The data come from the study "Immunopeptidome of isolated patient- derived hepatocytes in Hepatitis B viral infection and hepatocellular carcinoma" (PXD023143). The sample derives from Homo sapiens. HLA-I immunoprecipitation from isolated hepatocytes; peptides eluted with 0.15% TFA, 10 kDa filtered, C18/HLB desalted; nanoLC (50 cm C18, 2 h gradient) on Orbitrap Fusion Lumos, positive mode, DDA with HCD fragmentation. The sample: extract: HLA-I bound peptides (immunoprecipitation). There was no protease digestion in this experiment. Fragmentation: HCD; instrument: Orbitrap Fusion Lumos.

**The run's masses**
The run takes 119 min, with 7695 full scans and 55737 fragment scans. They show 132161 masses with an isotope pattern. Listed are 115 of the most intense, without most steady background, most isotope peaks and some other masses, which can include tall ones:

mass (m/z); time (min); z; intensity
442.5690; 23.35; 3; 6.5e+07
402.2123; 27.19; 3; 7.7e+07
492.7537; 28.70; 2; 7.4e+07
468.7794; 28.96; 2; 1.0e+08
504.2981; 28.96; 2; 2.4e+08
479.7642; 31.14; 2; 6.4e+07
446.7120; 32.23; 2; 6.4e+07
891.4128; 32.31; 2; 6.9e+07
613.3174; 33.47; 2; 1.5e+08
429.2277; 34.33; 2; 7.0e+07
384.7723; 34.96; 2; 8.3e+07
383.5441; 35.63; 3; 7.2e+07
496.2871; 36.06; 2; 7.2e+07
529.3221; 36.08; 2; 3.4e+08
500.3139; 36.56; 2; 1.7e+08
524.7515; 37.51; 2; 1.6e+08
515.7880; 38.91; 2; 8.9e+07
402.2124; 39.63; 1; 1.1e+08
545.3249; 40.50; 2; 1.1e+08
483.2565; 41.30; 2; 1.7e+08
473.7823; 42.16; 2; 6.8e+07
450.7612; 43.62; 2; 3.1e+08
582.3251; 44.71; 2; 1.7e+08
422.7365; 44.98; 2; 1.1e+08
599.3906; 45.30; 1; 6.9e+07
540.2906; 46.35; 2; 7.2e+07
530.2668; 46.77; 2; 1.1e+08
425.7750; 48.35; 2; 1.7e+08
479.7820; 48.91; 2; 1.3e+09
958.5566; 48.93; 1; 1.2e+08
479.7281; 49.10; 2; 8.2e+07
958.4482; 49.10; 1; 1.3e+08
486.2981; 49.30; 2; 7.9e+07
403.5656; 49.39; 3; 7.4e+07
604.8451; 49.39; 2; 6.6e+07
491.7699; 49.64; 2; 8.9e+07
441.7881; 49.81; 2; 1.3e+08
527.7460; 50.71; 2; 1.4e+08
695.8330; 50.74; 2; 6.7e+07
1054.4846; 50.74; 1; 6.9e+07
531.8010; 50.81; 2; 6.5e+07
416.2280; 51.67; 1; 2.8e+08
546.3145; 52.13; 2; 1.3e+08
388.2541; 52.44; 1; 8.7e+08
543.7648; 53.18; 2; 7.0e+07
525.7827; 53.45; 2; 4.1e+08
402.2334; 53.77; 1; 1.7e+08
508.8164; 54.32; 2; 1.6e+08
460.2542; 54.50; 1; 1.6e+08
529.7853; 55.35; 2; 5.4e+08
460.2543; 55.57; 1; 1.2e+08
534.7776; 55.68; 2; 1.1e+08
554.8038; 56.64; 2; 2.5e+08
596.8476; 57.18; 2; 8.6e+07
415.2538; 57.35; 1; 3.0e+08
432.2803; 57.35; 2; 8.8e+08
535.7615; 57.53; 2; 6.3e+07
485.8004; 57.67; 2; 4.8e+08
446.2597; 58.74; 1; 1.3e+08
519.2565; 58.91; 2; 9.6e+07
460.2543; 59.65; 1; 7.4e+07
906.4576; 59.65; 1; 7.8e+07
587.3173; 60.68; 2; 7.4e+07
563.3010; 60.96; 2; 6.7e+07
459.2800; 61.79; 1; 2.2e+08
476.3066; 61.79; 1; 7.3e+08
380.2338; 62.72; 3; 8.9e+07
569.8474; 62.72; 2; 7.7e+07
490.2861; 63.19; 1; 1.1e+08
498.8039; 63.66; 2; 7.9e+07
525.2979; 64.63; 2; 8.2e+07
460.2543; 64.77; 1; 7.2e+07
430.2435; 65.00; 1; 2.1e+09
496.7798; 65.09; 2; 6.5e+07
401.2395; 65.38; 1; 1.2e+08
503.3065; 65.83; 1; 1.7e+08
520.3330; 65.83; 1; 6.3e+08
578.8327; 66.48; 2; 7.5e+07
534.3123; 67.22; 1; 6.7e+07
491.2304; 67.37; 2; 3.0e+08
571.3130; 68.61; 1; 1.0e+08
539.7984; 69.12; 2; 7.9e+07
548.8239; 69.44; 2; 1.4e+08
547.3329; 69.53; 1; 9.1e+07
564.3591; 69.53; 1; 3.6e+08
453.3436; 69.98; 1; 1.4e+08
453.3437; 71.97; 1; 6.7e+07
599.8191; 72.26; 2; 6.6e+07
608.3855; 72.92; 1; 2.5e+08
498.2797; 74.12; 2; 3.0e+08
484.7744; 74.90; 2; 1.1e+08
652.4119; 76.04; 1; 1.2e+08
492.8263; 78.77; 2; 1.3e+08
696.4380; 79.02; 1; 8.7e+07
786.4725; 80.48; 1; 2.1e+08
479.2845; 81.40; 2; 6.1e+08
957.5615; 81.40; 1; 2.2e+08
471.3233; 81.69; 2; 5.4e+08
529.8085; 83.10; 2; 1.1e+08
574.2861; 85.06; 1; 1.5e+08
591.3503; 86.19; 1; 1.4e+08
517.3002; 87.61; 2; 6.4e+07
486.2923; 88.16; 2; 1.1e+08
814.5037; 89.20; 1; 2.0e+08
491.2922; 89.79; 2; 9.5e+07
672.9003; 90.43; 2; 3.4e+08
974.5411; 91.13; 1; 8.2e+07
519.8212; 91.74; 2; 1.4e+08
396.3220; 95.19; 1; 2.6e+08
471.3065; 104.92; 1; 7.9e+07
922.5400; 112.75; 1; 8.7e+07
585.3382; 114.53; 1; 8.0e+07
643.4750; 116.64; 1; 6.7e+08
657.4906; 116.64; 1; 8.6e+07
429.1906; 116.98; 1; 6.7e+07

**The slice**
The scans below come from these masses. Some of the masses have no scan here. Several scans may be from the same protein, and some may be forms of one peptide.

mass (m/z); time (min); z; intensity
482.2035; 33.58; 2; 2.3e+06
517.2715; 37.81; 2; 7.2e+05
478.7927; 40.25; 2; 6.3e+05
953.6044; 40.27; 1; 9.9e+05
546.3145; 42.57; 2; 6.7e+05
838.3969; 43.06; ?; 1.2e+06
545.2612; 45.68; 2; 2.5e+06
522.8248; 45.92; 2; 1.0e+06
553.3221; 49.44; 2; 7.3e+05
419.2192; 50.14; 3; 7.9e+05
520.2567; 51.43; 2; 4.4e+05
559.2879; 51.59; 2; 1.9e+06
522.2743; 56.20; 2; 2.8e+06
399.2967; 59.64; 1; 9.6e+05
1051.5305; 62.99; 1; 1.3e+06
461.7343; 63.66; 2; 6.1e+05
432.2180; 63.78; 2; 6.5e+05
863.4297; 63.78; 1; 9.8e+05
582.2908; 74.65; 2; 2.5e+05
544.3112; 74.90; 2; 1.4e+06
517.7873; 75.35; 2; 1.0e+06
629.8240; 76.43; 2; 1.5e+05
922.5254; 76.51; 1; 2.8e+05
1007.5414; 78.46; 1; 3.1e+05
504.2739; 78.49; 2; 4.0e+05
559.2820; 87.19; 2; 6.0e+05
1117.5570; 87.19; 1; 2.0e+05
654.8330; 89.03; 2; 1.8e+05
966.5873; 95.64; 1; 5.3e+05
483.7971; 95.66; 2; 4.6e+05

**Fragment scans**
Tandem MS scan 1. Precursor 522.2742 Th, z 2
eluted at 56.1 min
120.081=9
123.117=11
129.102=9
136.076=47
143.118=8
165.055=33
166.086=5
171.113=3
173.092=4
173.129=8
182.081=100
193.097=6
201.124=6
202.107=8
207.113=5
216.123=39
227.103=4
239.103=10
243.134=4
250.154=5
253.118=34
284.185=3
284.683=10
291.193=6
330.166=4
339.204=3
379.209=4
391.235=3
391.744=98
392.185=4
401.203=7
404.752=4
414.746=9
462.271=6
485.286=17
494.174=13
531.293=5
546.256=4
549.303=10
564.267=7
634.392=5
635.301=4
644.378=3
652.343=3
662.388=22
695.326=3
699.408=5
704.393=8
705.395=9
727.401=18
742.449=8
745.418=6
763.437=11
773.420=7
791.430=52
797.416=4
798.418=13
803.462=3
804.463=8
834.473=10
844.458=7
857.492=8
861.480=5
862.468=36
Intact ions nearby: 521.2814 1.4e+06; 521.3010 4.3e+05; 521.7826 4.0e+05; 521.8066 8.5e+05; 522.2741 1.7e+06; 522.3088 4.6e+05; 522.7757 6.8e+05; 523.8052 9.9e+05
Peak labels:
- 182.08: y1 +Y
- 253.12: y2 +A
- 391.24: b3 +KVY
- 462.27: b4 +A
- 549.30: b5 +S
- 662.39: b6 +L
- 791.43: b7 +E
- 862.47: b8 +A
- 564.27: y5-H2O
- 635.30: y6-H2O
- 531.29: b5-H2O
- 644.38: b6-H2O
- 773.42: b7-H2O
- 844.46: b8-H2O
- 634.39: a6
- 763.44: a7
- 834.47: a8
- 173.13: int SL-CO
- 201.12: int SL
- 243.13: int LE
- 330.17: int SLE
- 401.20: int ASLE
- 136.08: imm. Y
ID: KVYASLEAY (prob. 0.99)
From: Retinoic acid receptor RXR-alpha (RXRA, P19793)

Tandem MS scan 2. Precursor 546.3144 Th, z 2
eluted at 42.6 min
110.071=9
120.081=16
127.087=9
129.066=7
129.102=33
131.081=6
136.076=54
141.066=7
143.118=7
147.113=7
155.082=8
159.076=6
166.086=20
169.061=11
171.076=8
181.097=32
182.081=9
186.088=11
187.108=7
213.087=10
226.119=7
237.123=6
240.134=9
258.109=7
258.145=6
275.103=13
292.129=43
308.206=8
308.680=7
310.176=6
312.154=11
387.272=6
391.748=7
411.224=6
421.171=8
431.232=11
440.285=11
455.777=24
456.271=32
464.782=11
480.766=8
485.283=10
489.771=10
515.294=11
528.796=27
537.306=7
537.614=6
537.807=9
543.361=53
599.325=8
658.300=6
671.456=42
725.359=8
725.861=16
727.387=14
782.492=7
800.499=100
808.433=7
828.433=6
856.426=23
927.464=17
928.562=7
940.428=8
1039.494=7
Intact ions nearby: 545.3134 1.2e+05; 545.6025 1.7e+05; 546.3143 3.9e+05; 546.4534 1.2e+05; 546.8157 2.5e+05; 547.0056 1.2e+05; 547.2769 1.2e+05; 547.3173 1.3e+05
Peak labels:
- 387.27: y3 +RVL
- 543.36: y5 +GV
- 671.46: y6 +K
- 800.50: y7 +E
- 928.56: y8 +Q
- 464.78: y8++
- 292.13: b2 +YQ
- 421.17: b3 +E
- 431.23: b7++
- 480.77: b8++ +V
- 782.49: y7-H2O
- 391.75: y7-H2O++
- 455.78: y8-H2O++
- 456.27: y8-NH3++
- 275.10: b2-NH3
- 537.31: p-H2O++
- 240.13: int EK-H2O
- 258.11: int QE
- 258.15: int EK
- 136.08: imm. Y
- 537.81: p-H2O++ isotope
ID: YQEKGVRVL (prob. 0.99)
From: Actin-related protein 2 (ACTR2, P61160)

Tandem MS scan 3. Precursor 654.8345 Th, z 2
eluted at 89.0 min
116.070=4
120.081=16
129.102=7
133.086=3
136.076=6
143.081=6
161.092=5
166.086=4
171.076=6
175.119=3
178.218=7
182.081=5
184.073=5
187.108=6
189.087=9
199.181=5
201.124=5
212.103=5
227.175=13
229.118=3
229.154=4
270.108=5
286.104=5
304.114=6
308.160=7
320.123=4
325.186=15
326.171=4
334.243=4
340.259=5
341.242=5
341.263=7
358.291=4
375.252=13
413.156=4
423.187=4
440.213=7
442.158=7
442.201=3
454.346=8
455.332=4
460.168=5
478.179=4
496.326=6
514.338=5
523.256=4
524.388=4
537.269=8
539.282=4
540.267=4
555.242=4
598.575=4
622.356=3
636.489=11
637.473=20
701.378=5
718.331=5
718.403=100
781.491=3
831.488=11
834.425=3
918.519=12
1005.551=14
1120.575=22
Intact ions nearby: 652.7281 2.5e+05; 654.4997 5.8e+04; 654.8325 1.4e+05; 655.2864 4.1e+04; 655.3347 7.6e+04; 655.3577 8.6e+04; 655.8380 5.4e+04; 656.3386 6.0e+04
Peak labels:
- 175.12: y1 +R
- 718.40: y5
- 831.49: y6 +I
- 918.52: y7 +S
- 1005.55: y8 +S
- 1120.58: y9 +D
- 189.09: b2 +ST
- 304.11: b3 +D
- 478.18: b5 +SS
- 701.38: y5-NH3
- 171.08: b2-H2O
- 286.10: b3-H2O
- 460.17: b5-H2O
- 161.09: a2
- 201.12: int SI
- 120.08: imm. F
ID: STDSSIPWFLR (prob. 0.99)
From: Zinc finger protein 410 (ZNF410, Q86VK4)

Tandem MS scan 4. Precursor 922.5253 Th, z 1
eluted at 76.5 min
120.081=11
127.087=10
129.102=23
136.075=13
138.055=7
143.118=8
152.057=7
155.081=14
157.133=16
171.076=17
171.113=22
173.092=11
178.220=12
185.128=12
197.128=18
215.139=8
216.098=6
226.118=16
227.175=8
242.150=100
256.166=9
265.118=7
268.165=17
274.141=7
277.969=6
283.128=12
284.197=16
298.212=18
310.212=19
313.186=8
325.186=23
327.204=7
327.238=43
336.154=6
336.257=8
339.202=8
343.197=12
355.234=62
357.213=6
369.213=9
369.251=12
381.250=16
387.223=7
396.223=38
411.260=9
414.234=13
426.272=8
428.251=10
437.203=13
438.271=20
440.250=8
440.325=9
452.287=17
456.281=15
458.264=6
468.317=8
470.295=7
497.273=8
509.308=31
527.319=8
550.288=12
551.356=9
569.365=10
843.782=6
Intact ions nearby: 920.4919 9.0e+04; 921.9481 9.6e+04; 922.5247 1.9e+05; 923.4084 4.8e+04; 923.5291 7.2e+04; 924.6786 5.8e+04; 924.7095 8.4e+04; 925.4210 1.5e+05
Peak labels:
- 283.13: y2 +TY
- 171.11: b2 +AV
- 242.15: b3 +A
- 355.23: b4 +I
- 468.32: b5 +L
- 569.37: b6 +T
- 265.12: y2-H2O
- 336.15: y3-H2O
- 437.20: y4-H2O
- 550.29: y5-H2O
- 551.36: b6-H2O
- 143.12: a2
- 327.24: a4
- 440.33: a5
- 274.14: int TAT
- 284.20: int VAI
- 298.21: int AIL
- 387.22: int LTAT
- 136.08: imm. Y
ID: AVAILTATY (prob. 0.99)
From: Mineralization regulator ANKH (ANKH, Q9HCJ1)

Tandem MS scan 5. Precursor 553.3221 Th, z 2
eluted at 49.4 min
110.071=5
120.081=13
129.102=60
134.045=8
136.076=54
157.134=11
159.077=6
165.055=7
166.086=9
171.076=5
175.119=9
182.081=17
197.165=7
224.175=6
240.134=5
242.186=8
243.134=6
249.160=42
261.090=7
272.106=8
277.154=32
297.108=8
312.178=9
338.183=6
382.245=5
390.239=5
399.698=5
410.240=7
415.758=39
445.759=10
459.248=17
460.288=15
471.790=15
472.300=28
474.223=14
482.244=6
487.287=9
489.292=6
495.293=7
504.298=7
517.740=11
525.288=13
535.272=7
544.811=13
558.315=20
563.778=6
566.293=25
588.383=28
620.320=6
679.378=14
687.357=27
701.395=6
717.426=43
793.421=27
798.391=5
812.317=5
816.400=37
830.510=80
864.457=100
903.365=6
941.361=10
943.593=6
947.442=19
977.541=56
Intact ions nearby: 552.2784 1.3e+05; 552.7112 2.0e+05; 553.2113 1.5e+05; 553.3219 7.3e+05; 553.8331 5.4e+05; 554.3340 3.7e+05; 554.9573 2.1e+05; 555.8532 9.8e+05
Peak labels:
- 182.08: y1 +Y
- 338.18: y2 +R
- 566.29: y4 +VE
- 679.38: y5 +I
- 793.42: y6 +N
- 864.46: y7 +A
- 977.54: y8 +L
- 242.19: b2 +KL
- 224.18: b2-H2O
- 410.24: b4-NH3
- 544.81: p-NH3++
- 136.08: imm. Y
ID: KLANIVERY (prob. 0.99)
From: E3 ubiquitin-protein ligase TRIM62 (TRIM62, Q9BVG3)
Looks chimeric with: ASMEEVFHR (2+, m/z 553.26): b2 159.08, y1 175.12, y2 312.18, y3 459.25, y4 558.32, y5 687.36, y6 816.40, y7 947.44

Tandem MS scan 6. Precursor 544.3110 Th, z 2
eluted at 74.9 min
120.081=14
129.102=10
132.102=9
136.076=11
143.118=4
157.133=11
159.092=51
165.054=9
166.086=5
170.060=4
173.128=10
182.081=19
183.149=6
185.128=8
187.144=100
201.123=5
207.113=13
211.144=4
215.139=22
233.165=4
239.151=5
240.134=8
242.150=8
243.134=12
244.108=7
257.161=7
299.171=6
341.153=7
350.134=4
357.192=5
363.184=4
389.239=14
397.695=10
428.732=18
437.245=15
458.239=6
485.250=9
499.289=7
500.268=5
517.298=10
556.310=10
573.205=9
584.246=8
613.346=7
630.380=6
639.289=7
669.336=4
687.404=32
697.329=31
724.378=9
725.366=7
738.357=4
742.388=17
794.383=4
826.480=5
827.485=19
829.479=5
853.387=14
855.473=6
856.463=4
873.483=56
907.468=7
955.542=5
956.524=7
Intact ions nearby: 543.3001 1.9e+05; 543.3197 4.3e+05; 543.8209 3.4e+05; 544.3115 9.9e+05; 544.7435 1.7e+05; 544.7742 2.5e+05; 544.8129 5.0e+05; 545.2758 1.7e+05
Peak labels:
- 132.10: y1 +L
- 389.24: y3 +KE
- 517.30: y4 +Q
- 630.38: y5 +I
- 687.40: y6 +G
- 873.48: y7 +W
- 437.25: y7++
- 215.14: b2 +TL
- 458.24: b4 +WG
- 827.49: b7 +IQK
- 956.52: b8 +E
- 243.13: y2-H2O
- 499.29: y4-H2O
- 500.27: y4-NH3
- 855.47: y7-H2O
- 856.46: y7-NH3
- 428.73: y7-NH3++
- 187.14: a2
- 242.15: int IQ
- 244.11: int WG
- 257.16: int QK
- 299.17: int GIQ
- 357.19: int LWG
- 485.25: int WGIQ
- 159.09: imm. W
ID: TLWGIQKEL (prob. 0.99)
From: L-lactate dehydrogenase A chain (LDHA, P00338)

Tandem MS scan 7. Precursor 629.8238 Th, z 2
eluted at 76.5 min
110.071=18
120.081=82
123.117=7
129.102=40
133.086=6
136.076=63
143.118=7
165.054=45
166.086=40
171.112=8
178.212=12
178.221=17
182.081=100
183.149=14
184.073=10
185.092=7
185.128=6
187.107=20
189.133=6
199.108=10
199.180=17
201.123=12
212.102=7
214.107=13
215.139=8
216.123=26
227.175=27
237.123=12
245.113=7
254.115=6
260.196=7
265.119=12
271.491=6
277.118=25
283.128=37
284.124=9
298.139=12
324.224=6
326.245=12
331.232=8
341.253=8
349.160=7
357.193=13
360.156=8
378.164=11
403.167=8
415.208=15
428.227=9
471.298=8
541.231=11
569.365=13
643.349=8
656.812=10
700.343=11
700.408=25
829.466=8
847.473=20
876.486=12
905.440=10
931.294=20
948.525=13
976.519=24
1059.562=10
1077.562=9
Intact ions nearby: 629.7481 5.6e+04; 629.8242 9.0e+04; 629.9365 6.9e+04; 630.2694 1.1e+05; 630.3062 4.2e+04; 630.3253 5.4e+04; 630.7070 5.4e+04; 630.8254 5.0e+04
Peak labels:
- 182.08: y1 +Y
- 283.13: y2 +T
- 341.25: b3 +KIV
- 569.37: b5 +EV
- 700.41: b6 +M
- 847.47: b7 +F
- 976.52: b8 +E
- 1077.56: b9 +T
- 265.12: y2-H2O
- 541.23: y4-H2O
- 324.22: b3-NH3
- 829.47: b7-H2O
- 1059.56: b9-H2O
- 948.53: a8
- 360.16: int EVM
- 378.16: int FET
- 120.08: imm. F
- 136.08: imm. Y
ID: KIVEVMFETY (prob. 0.99)
From: Actin-related protein 2 (ACTR2, P61160)

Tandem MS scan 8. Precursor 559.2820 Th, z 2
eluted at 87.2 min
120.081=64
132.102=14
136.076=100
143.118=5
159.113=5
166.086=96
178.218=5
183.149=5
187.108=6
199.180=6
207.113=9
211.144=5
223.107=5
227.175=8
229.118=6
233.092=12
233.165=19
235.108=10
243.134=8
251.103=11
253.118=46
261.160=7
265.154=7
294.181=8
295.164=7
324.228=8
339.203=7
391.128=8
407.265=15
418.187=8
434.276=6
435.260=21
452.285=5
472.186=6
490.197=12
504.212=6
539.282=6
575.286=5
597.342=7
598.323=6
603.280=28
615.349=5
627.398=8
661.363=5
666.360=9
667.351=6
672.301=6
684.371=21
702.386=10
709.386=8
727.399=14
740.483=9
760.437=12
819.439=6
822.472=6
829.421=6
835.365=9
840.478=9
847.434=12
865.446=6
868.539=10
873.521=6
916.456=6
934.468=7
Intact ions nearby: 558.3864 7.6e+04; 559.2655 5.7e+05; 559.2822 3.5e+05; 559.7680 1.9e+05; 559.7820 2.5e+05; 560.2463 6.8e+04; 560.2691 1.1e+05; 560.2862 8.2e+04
Peak labels:
- 166.09: y1 +F
- 253.12: y2 +S
- 339.20: b3 +QPI
- 452.29: b4 +L
- 615.35: b5 +Y
- 702.39: b6 +S
- 865.45: b7 +Y
- 235.11: y2-H2O
- 434.28: b4-H2O
- 435.26: b4-NH3
- 597.34: b5-H2O
- 598.32: b5-NH3
- 684.37: b6-H2O
- 847.43: b7-H2O
- 934.47: b8-H2O
- 183.15: int PI-CO
- 199.18: int IL-CO
- 211.14: int PI
- 223.11: int YS-CO
- 227.18: int IL
- 233.09: int YS-H2O
- 251.10: int YS
- 324.23: int PIL
- 120.08: imm. F
- 136.08: imm. Y
ID: QPILYSYSF (prob. 0.99)
From: Protein transport protein Sec23B (SEC23B, Q15437)

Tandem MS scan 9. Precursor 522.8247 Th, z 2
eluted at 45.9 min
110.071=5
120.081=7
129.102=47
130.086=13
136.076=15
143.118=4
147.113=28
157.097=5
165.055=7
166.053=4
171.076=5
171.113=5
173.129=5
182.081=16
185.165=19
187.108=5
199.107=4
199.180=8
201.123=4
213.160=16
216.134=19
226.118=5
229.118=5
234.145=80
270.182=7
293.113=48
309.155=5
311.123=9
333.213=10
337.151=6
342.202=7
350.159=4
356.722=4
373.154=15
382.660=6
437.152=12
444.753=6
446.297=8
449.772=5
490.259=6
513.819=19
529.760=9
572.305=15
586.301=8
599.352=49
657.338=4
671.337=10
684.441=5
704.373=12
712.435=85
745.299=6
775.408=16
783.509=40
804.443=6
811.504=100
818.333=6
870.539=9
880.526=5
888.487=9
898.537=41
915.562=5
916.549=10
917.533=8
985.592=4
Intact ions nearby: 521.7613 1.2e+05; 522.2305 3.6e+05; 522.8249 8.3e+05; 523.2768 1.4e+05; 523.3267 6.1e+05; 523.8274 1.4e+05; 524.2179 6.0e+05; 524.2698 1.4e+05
Peak labels:
- 147.11: y1 +K
- 234.15: y2 +S
- 333.21: y3 +V
- 446.30: y4 +L
- 599.35: b5
- 712.44: b6 +L
- 356.72: b6++
- 811.50: b7 +V
- 898.54: b8 +S
- 449.77: b8++
- 129.10: y1-H2O
- 130.09: y1-NH3
- 216.13: y2-H2O
- 880.53: b8-H2O
- 684.44: a6
- 783.51: a7
- 870.54: a8
- 513.82: p-H2O++
- 185.17: int VL-CO
- 187.11: int VS
- 213.16: int VL
- 342.20: int ELV
ID: RVLTELVSK (prob. 0.99)
From: Retinoic acid receptor RXR-alpha (RXRA, P19793) (or a close relative)

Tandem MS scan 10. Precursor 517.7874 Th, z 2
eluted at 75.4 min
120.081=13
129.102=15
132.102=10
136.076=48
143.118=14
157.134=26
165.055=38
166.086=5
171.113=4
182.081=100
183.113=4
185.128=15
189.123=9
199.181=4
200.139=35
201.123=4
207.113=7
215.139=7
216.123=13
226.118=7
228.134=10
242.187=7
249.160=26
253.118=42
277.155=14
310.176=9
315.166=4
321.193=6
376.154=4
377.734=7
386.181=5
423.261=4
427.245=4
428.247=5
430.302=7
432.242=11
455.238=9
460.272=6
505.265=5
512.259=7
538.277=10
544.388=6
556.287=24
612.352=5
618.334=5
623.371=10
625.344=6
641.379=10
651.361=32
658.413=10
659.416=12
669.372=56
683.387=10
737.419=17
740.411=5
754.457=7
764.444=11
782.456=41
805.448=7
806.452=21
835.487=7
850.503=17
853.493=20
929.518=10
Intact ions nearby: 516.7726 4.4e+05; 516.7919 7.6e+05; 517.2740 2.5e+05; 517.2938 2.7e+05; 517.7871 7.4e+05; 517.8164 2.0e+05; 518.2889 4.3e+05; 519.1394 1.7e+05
Peak labels:
- 182.08: y1 +Y
- 253.12: y2 +A
- 171.11: b2 +AV
- 455.24: b4 +FH
- 556.29: b5 +T
- 669.37: b6 +L
- 782.46: b7 +I
- 853.49: b8 +A
- 427.25: b8++
- 538.28: b5-H2O
- 651.36: b6-H2O
- 764.44: b7-H2O
- 835.49: b8-H2O
- 143.12: a2
- 641.38: a6
- 754.46: a7
- 157.13: int IA-CO
- 185.13: int IA
- 215.14: int TL
- 386.18: int FHT
- 120.08: imm. F
- 136.08: imm. Y
ID: AVFHTLIAY (prob. 0.99)
From: Mineralization regulator ANKH (ANKH, Q9HCJ1)

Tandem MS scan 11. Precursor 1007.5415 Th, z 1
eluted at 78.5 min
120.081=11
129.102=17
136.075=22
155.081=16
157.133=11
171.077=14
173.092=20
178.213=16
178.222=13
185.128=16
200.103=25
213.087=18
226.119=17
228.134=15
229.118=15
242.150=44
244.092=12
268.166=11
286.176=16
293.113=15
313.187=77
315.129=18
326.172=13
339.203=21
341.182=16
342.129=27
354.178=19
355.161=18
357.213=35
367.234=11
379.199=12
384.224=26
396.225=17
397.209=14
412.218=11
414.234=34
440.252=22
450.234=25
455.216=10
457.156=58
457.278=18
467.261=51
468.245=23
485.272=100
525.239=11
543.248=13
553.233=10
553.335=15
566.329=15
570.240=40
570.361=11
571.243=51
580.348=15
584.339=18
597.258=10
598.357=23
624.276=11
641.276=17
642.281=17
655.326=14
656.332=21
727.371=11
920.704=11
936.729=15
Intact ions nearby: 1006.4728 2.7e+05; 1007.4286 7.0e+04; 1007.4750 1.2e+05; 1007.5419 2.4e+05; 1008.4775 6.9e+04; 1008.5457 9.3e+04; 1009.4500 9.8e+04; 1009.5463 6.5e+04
Peak labels:
- 173.09: b2 +TA
- 286.18: b3 +L
- 414.23: b4 +Q
- 485.27: b5 +A
- 598.36: b6 +I
- 293.11: y2-H2O
- 396.23: b4-H2O
- 397.21: b4-NH3
- 467.26: b5-H2O
- 468.25: b5-NH3
- 580.35: b6-H2O
- 457.28: a5
- 570.36: a6
- 313.19: int ALQ
- 384.22: int ALQA
- 136.08: imm. Y
ID: TALQAIVEY (prob. 0.99)
From: Kelch-like protein 28 (KLHL28, Q9NXS3)

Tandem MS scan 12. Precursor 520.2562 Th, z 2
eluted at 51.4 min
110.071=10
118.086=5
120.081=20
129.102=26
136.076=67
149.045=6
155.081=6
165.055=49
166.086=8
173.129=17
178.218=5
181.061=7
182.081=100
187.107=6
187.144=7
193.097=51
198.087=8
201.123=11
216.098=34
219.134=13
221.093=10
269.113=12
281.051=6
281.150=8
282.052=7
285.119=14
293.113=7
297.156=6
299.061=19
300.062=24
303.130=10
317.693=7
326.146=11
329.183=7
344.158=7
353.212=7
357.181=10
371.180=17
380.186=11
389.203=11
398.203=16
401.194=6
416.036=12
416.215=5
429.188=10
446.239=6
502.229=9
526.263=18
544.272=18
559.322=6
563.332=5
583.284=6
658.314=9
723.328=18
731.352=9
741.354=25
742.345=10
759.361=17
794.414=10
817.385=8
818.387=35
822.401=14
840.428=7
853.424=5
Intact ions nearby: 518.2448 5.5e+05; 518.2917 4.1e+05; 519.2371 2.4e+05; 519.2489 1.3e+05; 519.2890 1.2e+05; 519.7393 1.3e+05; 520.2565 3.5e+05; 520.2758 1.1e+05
Peak labels:
- 182.08: y1 +Y
- 281.15: y2 +V
- 216.10: b2 +SQ
- 303.13: b3 +S
- 416.22: b4 +I
- 544.27: b5 +Q
- 658.31: b6 +N
- 759.36: b7 +T
- 198.09: b2-H2O
- 285.12: b3-H2O
- 398.20: b4-H2O
- 526.26: b5-H2O
- 741.35: b7-H2O
- 840.43: b8-H2O
- 326.15: int QNT-H2O
- 329.18: int QSI
- 344.16: int QNT
- 136.08: imm. Y
ID: SQSIQNTVY (prob. 0.99)
From: CCR4-NOT transcription complex subunit 10 (CNOT10, Q9H9A5)

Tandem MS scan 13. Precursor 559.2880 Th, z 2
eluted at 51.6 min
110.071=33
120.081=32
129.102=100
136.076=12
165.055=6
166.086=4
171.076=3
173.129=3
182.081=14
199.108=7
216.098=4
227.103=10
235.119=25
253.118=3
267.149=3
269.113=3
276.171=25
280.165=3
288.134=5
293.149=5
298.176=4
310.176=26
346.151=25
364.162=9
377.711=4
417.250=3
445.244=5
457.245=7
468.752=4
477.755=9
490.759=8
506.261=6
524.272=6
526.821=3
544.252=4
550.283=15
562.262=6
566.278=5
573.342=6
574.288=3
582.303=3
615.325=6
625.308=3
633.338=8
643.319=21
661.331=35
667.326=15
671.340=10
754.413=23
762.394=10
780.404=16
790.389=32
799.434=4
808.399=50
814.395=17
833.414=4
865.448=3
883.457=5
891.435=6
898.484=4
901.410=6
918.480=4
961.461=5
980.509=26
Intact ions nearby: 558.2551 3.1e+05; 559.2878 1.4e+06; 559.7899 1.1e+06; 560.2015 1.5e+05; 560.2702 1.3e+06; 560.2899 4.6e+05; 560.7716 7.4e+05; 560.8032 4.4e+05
Peak labels:
- 182.08: y1 +Y
- 310.18: y2 +K
- 457.25: y3 +F
- 754.41: y6 +PTV
- 377.71: y6++
- 883.46: y7 +E
- 980.51: y8 +P
- 490.76: y8++
- 235.12: b2 +HP
- 364.16: b3 +E
- 562.26: b5 +PT
- 661.33: b6 +V
- 808.40: b7 +F
- 468.75: b8++ +K
- 293.15: y2-NH3
- 865.45: y7-H2O
- 346.15: b3-H2O
- 544.25: b5-H2O
- 643.32: b6-H2O
- 790.39: b7-H2O
- 918.48: b8-H2O
- 633.34: a6
- 780.40: a7
- 550.28: p-H2O++
- 199.11: int PT
- 227.10: int PE
- 276.17: int FK
- 280.17: int PTV-H2O
- 298.18: int PTV
- 445.24: int PTVF
- 524.27: int PEPTV
- 573.34: int PTVFK
- 671.34: int PEPTVF
- 110.07: imm. H
- 120.08: imm. F
- 136.08: imm. Y
ID: HPEPTVFKY (prob. 0.99)
From: 7-alpha-hydroxycholest-4-en-3-one 12-alpha-hydroxylase (CYP8B1, Q9UNU6)

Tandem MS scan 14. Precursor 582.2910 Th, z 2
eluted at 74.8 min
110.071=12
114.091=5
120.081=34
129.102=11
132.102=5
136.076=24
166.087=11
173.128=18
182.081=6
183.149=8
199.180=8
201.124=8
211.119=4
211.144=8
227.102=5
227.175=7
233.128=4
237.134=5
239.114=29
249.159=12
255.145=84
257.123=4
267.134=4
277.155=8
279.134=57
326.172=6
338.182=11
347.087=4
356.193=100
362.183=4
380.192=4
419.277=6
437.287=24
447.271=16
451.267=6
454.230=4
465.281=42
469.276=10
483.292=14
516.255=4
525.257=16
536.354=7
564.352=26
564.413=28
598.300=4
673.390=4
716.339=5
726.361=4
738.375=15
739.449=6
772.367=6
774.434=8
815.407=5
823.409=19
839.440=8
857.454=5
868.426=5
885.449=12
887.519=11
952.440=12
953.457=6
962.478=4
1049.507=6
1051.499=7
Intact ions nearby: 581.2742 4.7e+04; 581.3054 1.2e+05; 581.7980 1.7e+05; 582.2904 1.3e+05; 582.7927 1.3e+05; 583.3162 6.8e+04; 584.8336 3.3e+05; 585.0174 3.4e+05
Peak labels:
- 182.08: y1 +Y
- 279.13: y2 +P
- 211.14: b2 +LP
- 738.38: b7
- 885.45: b8 +F
- 868.43: b8-NH3
- 183.15: a2
- 857.45: a8
- 120.08: imm. F
- 136.08: imm. Y
ID: LPVEQGNFPY (prob. 0.90)
From: Protein CutA (CUTA, O60888)

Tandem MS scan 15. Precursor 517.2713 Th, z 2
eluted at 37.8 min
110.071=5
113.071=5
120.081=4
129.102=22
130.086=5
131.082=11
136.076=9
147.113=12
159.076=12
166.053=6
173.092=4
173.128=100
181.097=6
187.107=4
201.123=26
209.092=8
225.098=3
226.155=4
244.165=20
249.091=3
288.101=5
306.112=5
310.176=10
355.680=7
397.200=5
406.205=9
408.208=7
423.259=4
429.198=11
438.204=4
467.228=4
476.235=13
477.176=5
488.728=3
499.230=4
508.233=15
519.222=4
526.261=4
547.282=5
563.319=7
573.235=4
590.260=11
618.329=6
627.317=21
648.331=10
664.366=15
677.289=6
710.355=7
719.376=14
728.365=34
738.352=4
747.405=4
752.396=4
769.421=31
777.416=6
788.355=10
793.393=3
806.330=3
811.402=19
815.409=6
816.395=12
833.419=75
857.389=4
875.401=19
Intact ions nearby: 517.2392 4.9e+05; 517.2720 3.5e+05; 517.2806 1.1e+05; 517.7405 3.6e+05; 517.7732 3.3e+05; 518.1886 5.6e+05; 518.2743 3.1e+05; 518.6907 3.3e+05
Peak labels:
- 147.11: y1 +K
- 244.17: y2 +P
- 618.33: y5 +M(ox)NL
- 719.38: y6 +T
- 833.42: y7 +N
- 201.12: b2 +TV
- 677.29: b6
- 129.10: y1-H2O
- 130.09: y1-NH3
- 226.16: y2-H2O
- 769.42: y7-CH4SO
- 815.41: y7-H2O
- 816.40: y7-NH3
- 408.21: y7-H2O++
- 173.13: a2
- 477.18: int NTM(ox)N
ID: TVNTM(ox)NLPK (prob. 0.99)
From: Lymphocyte antigen 96 (LY96, Q9Y6Y9)

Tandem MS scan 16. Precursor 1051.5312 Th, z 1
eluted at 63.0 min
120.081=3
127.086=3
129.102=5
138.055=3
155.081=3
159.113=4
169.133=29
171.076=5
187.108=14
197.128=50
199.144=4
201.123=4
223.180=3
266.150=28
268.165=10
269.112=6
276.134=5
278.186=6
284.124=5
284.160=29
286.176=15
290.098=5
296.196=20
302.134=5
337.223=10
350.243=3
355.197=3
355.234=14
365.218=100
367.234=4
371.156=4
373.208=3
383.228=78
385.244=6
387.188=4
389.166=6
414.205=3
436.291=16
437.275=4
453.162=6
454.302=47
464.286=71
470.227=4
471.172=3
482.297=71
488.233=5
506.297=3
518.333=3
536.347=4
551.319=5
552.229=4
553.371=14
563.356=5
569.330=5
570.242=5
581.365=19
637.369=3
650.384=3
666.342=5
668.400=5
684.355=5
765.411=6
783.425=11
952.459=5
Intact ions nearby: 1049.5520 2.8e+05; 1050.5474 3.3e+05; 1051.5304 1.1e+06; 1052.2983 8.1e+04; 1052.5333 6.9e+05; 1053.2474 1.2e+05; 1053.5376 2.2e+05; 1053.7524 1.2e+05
Peak labels:
- 269.11: y2 +SY
- 471.17: y4 +SD
- 570.24: y5 +V
- 952.46: y9
- 197.13: b2 +VP
- 296.20: b3 +V
- 383.23: b4 +S
- 482.30: b5 +V
- 581.37: b6 +V
- 668.40: b7 +S
- 783.43: b8 +D
- 453.16: y4-H2O
- 552.23: y5-H2O
- 464.29: b5-H2O
- 563.36: b6-H2O
- 650.38: b7-H2O
- 765.41: b8-H2O
- 169.13: a2
- 355.23: a4
- 454.30: a5
- 553.37: a6
- 159.11: int VS-CO
- 187.11: int VS
- 199.14: int VV
- 266.15: int PVS-H2O
- 268.17: int VSV-H2O
- 284.12: int VSD-H2O
- 284.16: int PVS
- 286.18: int VSV
- 290.10: int SDS
- 302.13: int VSD
- 373.21: int SVVS
- 385.24: int VSVV
- 389.17: int VSDS
- 569.33: int PVSVVS
ID: VPVSVVSDSY (prob. 0.99)
From: Nicotinamide phosphoribosyltransferase (NAMPT, P43490)

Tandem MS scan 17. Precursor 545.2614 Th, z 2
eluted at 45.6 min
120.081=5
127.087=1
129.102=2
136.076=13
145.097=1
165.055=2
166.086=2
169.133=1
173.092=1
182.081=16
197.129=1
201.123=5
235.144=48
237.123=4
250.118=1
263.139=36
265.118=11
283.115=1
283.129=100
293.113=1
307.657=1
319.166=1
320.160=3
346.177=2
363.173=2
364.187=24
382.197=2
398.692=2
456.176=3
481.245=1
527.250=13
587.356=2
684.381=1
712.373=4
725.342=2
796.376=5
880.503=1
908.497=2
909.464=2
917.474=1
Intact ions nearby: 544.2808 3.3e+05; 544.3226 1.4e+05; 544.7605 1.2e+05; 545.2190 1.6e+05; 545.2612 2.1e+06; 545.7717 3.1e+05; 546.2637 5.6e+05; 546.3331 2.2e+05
Peak labels: -
ID: no confident match

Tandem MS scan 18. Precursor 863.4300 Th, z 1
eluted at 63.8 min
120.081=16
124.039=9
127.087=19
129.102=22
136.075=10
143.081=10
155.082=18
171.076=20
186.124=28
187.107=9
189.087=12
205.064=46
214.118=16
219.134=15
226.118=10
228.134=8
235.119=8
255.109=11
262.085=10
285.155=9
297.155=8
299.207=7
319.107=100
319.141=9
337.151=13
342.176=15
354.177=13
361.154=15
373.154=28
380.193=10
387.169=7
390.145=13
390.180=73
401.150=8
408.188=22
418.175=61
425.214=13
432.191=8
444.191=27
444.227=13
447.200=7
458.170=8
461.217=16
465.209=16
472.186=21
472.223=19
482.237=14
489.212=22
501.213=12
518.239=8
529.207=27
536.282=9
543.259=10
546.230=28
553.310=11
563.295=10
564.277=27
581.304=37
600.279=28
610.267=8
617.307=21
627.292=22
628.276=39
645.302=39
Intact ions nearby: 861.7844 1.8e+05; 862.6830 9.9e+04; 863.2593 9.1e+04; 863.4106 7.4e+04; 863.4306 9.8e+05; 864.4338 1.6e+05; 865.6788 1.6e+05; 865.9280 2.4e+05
Peak labels:
- 219.13: y2 +SL
- 205.06: b2 +GM(ox)
- 319.11: b3 +N
- 418.18: b4 +V
- 489.21: b5 +A
- 546.23: b6 +G
- 645.30: b7 +V
- 255.11: b3-CH4SO
- 354.18: b4-CH4SO
- 401.15: b4-NH3
- 425.21: b5-CH4SO
- 472.19: b5-NH3
- 482.24: b6-CH4SO
- 529.21: b6-NH3
- 581.30: b7-CH4SO
- 627.29: b7-H2O
- 628.28: b7-NH3
- 390.18: a4
- 461.22: a5
- 518.24: a6
- 617.31: a7
- 228.13: int VAG
- 285.16: int NVA
- 342.18: int NVAG
- 361.15: int M(ox)NV
- 432.19: int M(ox)NVA
ID: GM(ox)NVAGVSL (prob. 0.99)
From: L-lactate dehydrogenase A chain (LDHA, P00338)

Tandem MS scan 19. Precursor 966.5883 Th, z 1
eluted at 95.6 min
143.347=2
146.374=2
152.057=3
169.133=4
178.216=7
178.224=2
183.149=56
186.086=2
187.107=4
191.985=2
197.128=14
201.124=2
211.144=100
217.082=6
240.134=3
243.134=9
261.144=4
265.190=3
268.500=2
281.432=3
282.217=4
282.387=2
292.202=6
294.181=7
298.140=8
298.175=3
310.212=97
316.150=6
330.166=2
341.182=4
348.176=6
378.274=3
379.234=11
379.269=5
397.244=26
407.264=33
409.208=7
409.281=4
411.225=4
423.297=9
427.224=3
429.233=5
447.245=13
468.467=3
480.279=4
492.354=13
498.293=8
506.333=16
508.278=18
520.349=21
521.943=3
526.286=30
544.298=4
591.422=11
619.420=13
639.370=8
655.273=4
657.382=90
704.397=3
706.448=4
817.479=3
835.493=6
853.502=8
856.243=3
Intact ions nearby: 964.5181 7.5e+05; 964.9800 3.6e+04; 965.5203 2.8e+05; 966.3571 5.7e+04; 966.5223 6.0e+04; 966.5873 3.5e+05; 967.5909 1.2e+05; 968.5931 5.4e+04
Peak labels:
- 261.14: y2 +EL
- 348.18: y3 +S
- 447.25: y4 +V
- 657.38: y6 +PI
- 853.50: y8 +PV
- 211.14: b2 +IP
- 310.21: b3 +V
- 407.26: b4 +P
- 520.35: b5 +I
- 619.42: b6 +V
- 706.45: b7 +S
- 835.49: b8 +E
- 243.13: y2-H2O
- 330.17: y3-H2O
- 429.23: y4-H2O
- 639.37: y6-H2O
- 817.48: b8-H2O
- 183.15: a2
- 282.22: a3
- 379.27: a4
- 492.35: a5
- 591.42: a6
- 169.13: int PV-CO
- 187.11: int VS
- 197.13: int PV
- 217.08: int SE
- 294.18: int PVP
- 298.14: int VSE-H2O
- 316.15: int VSE
- 397.24: int PIVS
- 409.28: int VPIV
- 506.33: int PVPIV
- 526.29: int PIVSE
ID: IPVPIVSEL (prob. 0.99)
From: Coagulation factor XIII A chain (F13A1, P00488)

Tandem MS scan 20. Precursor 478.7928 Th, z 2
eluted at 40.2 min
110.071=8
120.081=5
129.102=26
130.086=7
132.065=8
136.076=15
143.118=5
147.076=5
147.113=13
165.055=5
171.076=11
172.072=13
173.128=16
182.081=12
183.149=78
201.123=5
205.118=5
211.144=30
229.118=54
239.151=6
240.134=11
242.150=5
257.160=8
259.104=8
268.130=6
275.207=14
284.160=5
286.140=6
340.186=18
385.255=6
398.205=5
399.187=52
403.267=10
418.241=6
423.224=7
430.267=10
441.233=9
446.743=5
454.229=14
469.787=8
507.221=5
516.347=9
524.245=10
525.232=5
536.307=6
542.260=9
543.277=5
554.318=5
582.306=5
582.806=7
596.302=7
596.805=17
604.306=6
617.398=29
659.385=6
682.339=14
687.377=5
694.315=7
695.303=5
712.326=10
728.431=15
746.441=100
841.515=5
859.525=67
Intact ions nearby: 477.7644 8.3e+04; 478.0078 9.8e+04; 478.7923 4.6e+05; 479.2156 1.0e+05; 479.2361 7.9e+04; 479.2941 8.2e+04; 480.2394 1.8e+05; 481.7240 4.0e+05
Peak labels:
- 147.11: y1 +K
- 275.21: y2 +K
- 403.27: y3 +Q
- 516.35: y4 +I
- 617.40: y5 +T
- 746.44: y6 +E
- 859.53: y7 +L
- 430.27: y7++
- 211.14: b2 +PL
- 340.19: b3 +E
- 441.23: b4 +T
- 554.32: b5 +I
- 129.10: y1-H2O
- 130.09: y1-NH3
- 385.26: y3-H2O
- 728.43: y6-H2O
- 841.52: y7-H2O
- 423.22: b4-H2O
- 536.31: b5-H2O
- 183.15: a2
- 469.79: p-H2O++
- 242.15: int IQ
- 257.16: int QK
ID: PLETIQKK (prob. 0.99)
From: NADH dehydrogenase [ubiquinone] 1 beta subcomplex subunit 3 (NDUFB3, O43676)

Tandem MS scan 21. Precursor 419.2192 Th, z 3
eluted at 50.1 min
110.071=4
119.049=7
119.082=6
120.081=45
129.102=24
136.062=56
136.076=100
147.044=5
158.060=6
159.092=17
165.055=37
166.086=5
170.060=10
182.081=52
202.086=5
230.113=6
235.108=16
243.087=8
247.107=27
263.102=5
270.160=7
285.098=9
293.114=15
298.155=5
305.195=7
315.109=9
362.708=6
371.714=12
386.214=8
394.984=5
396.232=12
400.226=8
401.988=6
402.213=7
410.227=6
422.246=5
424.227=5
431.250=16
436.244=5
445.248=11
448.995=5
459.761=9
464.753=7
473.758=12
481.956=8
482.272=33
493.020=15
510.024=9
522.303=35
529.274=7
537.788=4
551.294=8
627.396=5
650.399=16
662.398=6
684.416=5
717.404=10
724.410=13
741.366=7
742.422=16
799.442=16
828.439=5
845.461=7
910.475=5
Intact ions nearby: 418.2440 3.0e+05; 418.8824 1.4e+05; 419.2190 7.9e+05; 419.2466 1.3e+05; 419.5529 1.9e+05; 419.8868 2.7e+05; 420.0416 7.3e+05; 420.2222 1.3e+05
Peak labels:
- 182.08: y1 +Y
- 230.11: b2 +TQ
- 386.21: b3 +R
- 627.40: b5 +KL
- 742.42: b6 +D
- 371.71: b6++
- 445.25: b7++ +F
- 473.76: b8++ +G
- 537.79: b9++ +Q
- 293.11: y2-NH3
- 305.20: b5-H2O++
- 724.41: b6-H2O
- 362.71: b6-H2O++
- 436.24: b7-H2O++
- 464.75: b8-H2O++
- 529.27: b9-NH3++
- 120.08: imm. F
- 136.08: imm. Y
ID: TQRKLDFGQY (prob. 0.99)
From: 7-alpha-hydroxycholest-4-en-3-one 12-alpha-hydroxylase (CYP8B1, Q9UNU6)

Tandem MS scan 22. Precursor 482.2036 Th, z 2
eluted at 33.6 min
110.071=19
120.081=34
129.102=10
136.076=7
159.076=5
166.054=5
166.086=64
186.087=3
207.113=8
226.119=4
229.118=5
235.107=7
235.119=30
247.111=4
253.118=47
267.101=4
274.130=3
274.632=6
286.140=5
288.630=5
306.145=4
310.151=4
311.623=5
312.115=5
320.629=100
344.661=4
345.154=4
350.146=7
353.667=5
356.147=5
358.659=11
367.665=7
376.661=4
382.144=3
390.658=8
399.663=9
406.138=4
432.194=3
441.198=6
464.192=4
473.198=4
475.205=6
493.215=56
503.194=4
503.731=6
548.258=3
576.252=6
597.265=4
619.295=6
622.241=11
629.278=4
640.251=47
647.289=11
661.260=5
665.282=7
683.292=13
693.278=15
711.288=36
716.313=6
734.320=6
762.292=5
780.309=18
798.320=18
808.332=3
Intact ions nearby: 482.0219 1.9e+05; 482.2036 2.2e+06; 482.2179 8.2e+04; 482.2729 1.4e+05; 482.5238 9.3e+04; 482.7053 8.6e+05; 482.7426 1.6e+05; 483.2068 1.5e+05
Peak labels:
- 166.09: y1 +F
- 253.12: y2 +S
- 235.12: b2 +HP
- 493.22: b5 +SGN
- 247.11: b5++
- 640.25: b6 +M(ox)
- 320.63: b6++
- 711.29: b7 +A
- 356.15: b7++
- 798.32: b8 +S
- 399.66: b8++
- 235.11: y2-H2O
- 306.15: y3-H2O
- 808.33: y8-H2O
- 475.21: b5-H2O
- 576.25: b6-CH4SO
- 622.24: b6-H2O
- 311.62: b6-H2O++
- 312.12: b6-NH3++
- 647.29: b7-CH4SO
- 693.28: b7-H2O
- 734.32: b8-CH4SO
- 780.31: b8-H2O
- 390.66: b8-H2O++
- 683.29: a7
- 473.20: p-H2O++
- 159.08: int AS
- 406.14: int SGNM(ox)
- 503.19: int PSGNM(ox)
- 110.07: imm. H
- 120.08: imm. F
ID: HPSGNM(ox)ASF (prob. 0.99)
From: Retinoic acid receptor RXR-alpha (RXRA, P19793)

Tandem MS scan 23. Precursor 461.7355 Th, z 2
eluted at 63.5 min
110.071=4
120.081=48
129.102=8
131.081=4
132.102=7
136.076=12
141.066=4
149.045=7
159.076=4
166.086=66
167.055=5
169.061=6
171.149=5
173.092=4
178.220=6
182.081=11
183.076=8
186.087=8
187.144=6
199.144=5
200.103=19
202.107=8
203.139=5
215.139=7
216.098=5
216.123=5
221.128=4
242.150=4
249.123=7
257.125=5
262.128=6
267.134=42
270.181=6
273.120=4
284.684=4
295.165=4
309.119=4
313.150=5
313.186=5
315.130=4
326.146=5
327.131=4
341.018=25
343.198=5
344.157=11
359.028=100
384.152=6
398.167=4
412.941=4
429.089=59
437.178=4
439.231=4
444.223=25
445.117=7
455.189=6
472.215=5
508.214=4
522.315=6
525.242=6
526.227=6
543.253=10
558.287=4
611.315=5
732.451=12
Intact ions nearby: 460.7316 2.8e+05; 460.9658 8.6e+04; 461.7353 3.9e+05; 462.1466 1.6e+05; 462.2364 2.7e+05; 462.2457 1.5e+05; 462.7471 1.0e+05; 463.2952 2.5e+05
Peak labels:
- 166.09: y1 +F
- 267.13: y2 +T
- 200.10: b2 +AQ
- 472.22: b5 +SQG
- 543.25: b6 +A
- 249.12: y2-H2O
- 183.08: b2-NH3
- 398.17: b4-NH3
- 455.19: b5-NH3
- 525.24: b6-H2O
- 526.23: b6-NH3
- 444.22: a5
- 242.15: int GAI
- 257.13: int QGA
- 273.12: int SQG
- 326.15: int QSQ-H2O
- 343.20: int GAIT
- 344.16: int QSQ
- 120.08: imm. F
ID: AQSQGAITF (prob. 0.98)
From: MAGUK p55 subfamily member 7 (MPP7, Q5T2T1)

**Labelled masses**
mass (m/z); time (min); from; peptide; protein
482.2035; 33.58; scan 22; HPSGNM(ox)ASF; RXRA
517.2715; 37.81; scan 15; TVNTM(ox)NLPK; LY96
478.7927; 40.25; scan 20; PLETIQKK; NDUFB3
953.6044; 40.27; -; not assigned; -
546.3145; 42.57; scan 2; YQEKGVRVL; ACTR2
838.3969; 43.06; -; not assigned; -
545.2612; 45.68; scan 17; not assigned; -
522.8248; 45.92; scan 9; RVLTELVSK; RXRA (or a close relative)
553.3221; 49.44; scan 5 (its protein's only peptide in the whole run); KLANIVERY; TRIM62 (rests on one peptide)
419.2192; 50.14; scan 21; TQRKLDFGQY; CYP8B1
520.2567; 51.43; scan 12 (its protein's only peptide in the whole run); SQSIQNTVY; CNOT10 (rests on one peptide)
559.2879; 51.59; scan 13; HPEPTVFKY; CYP8B1
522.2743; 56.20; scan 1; KVYASLEAY; RXRA
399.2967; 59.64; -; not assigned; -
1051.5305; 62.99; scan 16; VPVSVVSDSY; NAMPT
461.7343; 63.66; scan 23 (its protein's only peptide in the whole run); AQSQGAITF; MPP7 (rests on one peptide)
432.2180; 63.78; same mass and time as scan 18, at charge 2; GM(ox)NVAGVSL; LDHA
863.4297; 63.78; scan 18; GM(ox)NVAGVSL; LDHA
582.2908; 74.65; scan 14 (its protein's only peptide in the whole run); LPVEQGNFPY; CUTA (rests on one peptide)
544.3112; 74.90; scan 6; TLWGIQKEL; LDHA
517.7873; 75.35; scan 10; AVFHTLIAY; ANKH
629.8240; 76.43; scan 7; KIVEVMFETY; ACTR2
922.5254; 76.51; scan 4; AVAILTATY; ANKH
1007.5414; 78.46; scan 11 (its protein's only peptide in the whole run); TALQAIVEY; KLHL28 (rests on one peptide)
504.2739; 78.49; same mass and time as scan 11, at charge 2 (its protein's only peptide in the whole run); TALQAIVEY; KLHL28 (rests on one peptide)
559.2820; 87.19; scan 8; QPILYSYSF; SEC23B
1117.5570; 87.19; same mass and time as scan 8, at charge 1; QPILYSYSF; SEC23B
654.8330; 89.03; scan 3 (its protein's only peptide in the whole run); STDSSIPWFLR; ZNF410 (rests on one peptide)
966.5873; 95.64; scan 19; IPVPIVSEL; F13A1
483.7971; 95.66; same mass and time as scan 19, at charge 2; IPVPIVSEL; F13A1

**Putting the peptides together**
- Scans 1, 9 and 22: 3 peptides of Retinoic acid receptor RXR-alpha (RXRA, P19793). These scans cover residues 122-130, 348-356 and 395-403 of its 462 residues. 1 of the peptides could also come from a close relative.
- Scans 2 and 7: 2 peptides of Actin-related protein 2 (ACTR2, P61160). These scans cover residues 122-131 and 378-386 of its 394 residues.
- Scans 4 and 10: 2 peptides of Mineralization regulator ANKH (ANKH, Q9HCJ1). These scans cover residues 98-106 and 275-283 of its 492 residues.
- Scans 6 and 18: 2 peptides of L-lactate dehydrogenase A chain (LDHA, P00338). These scans cover residues 203-211 and 322-330 of its 332 residues.
- Scans 13 and 21: 2 peptides of 7-alpha-hydroxycholest-4-en-3-one 12-alpha-hydroxylase (CYP8B1, Q9UNU6). These scans cover residues 93-102 and 397-405 of its 501 residues.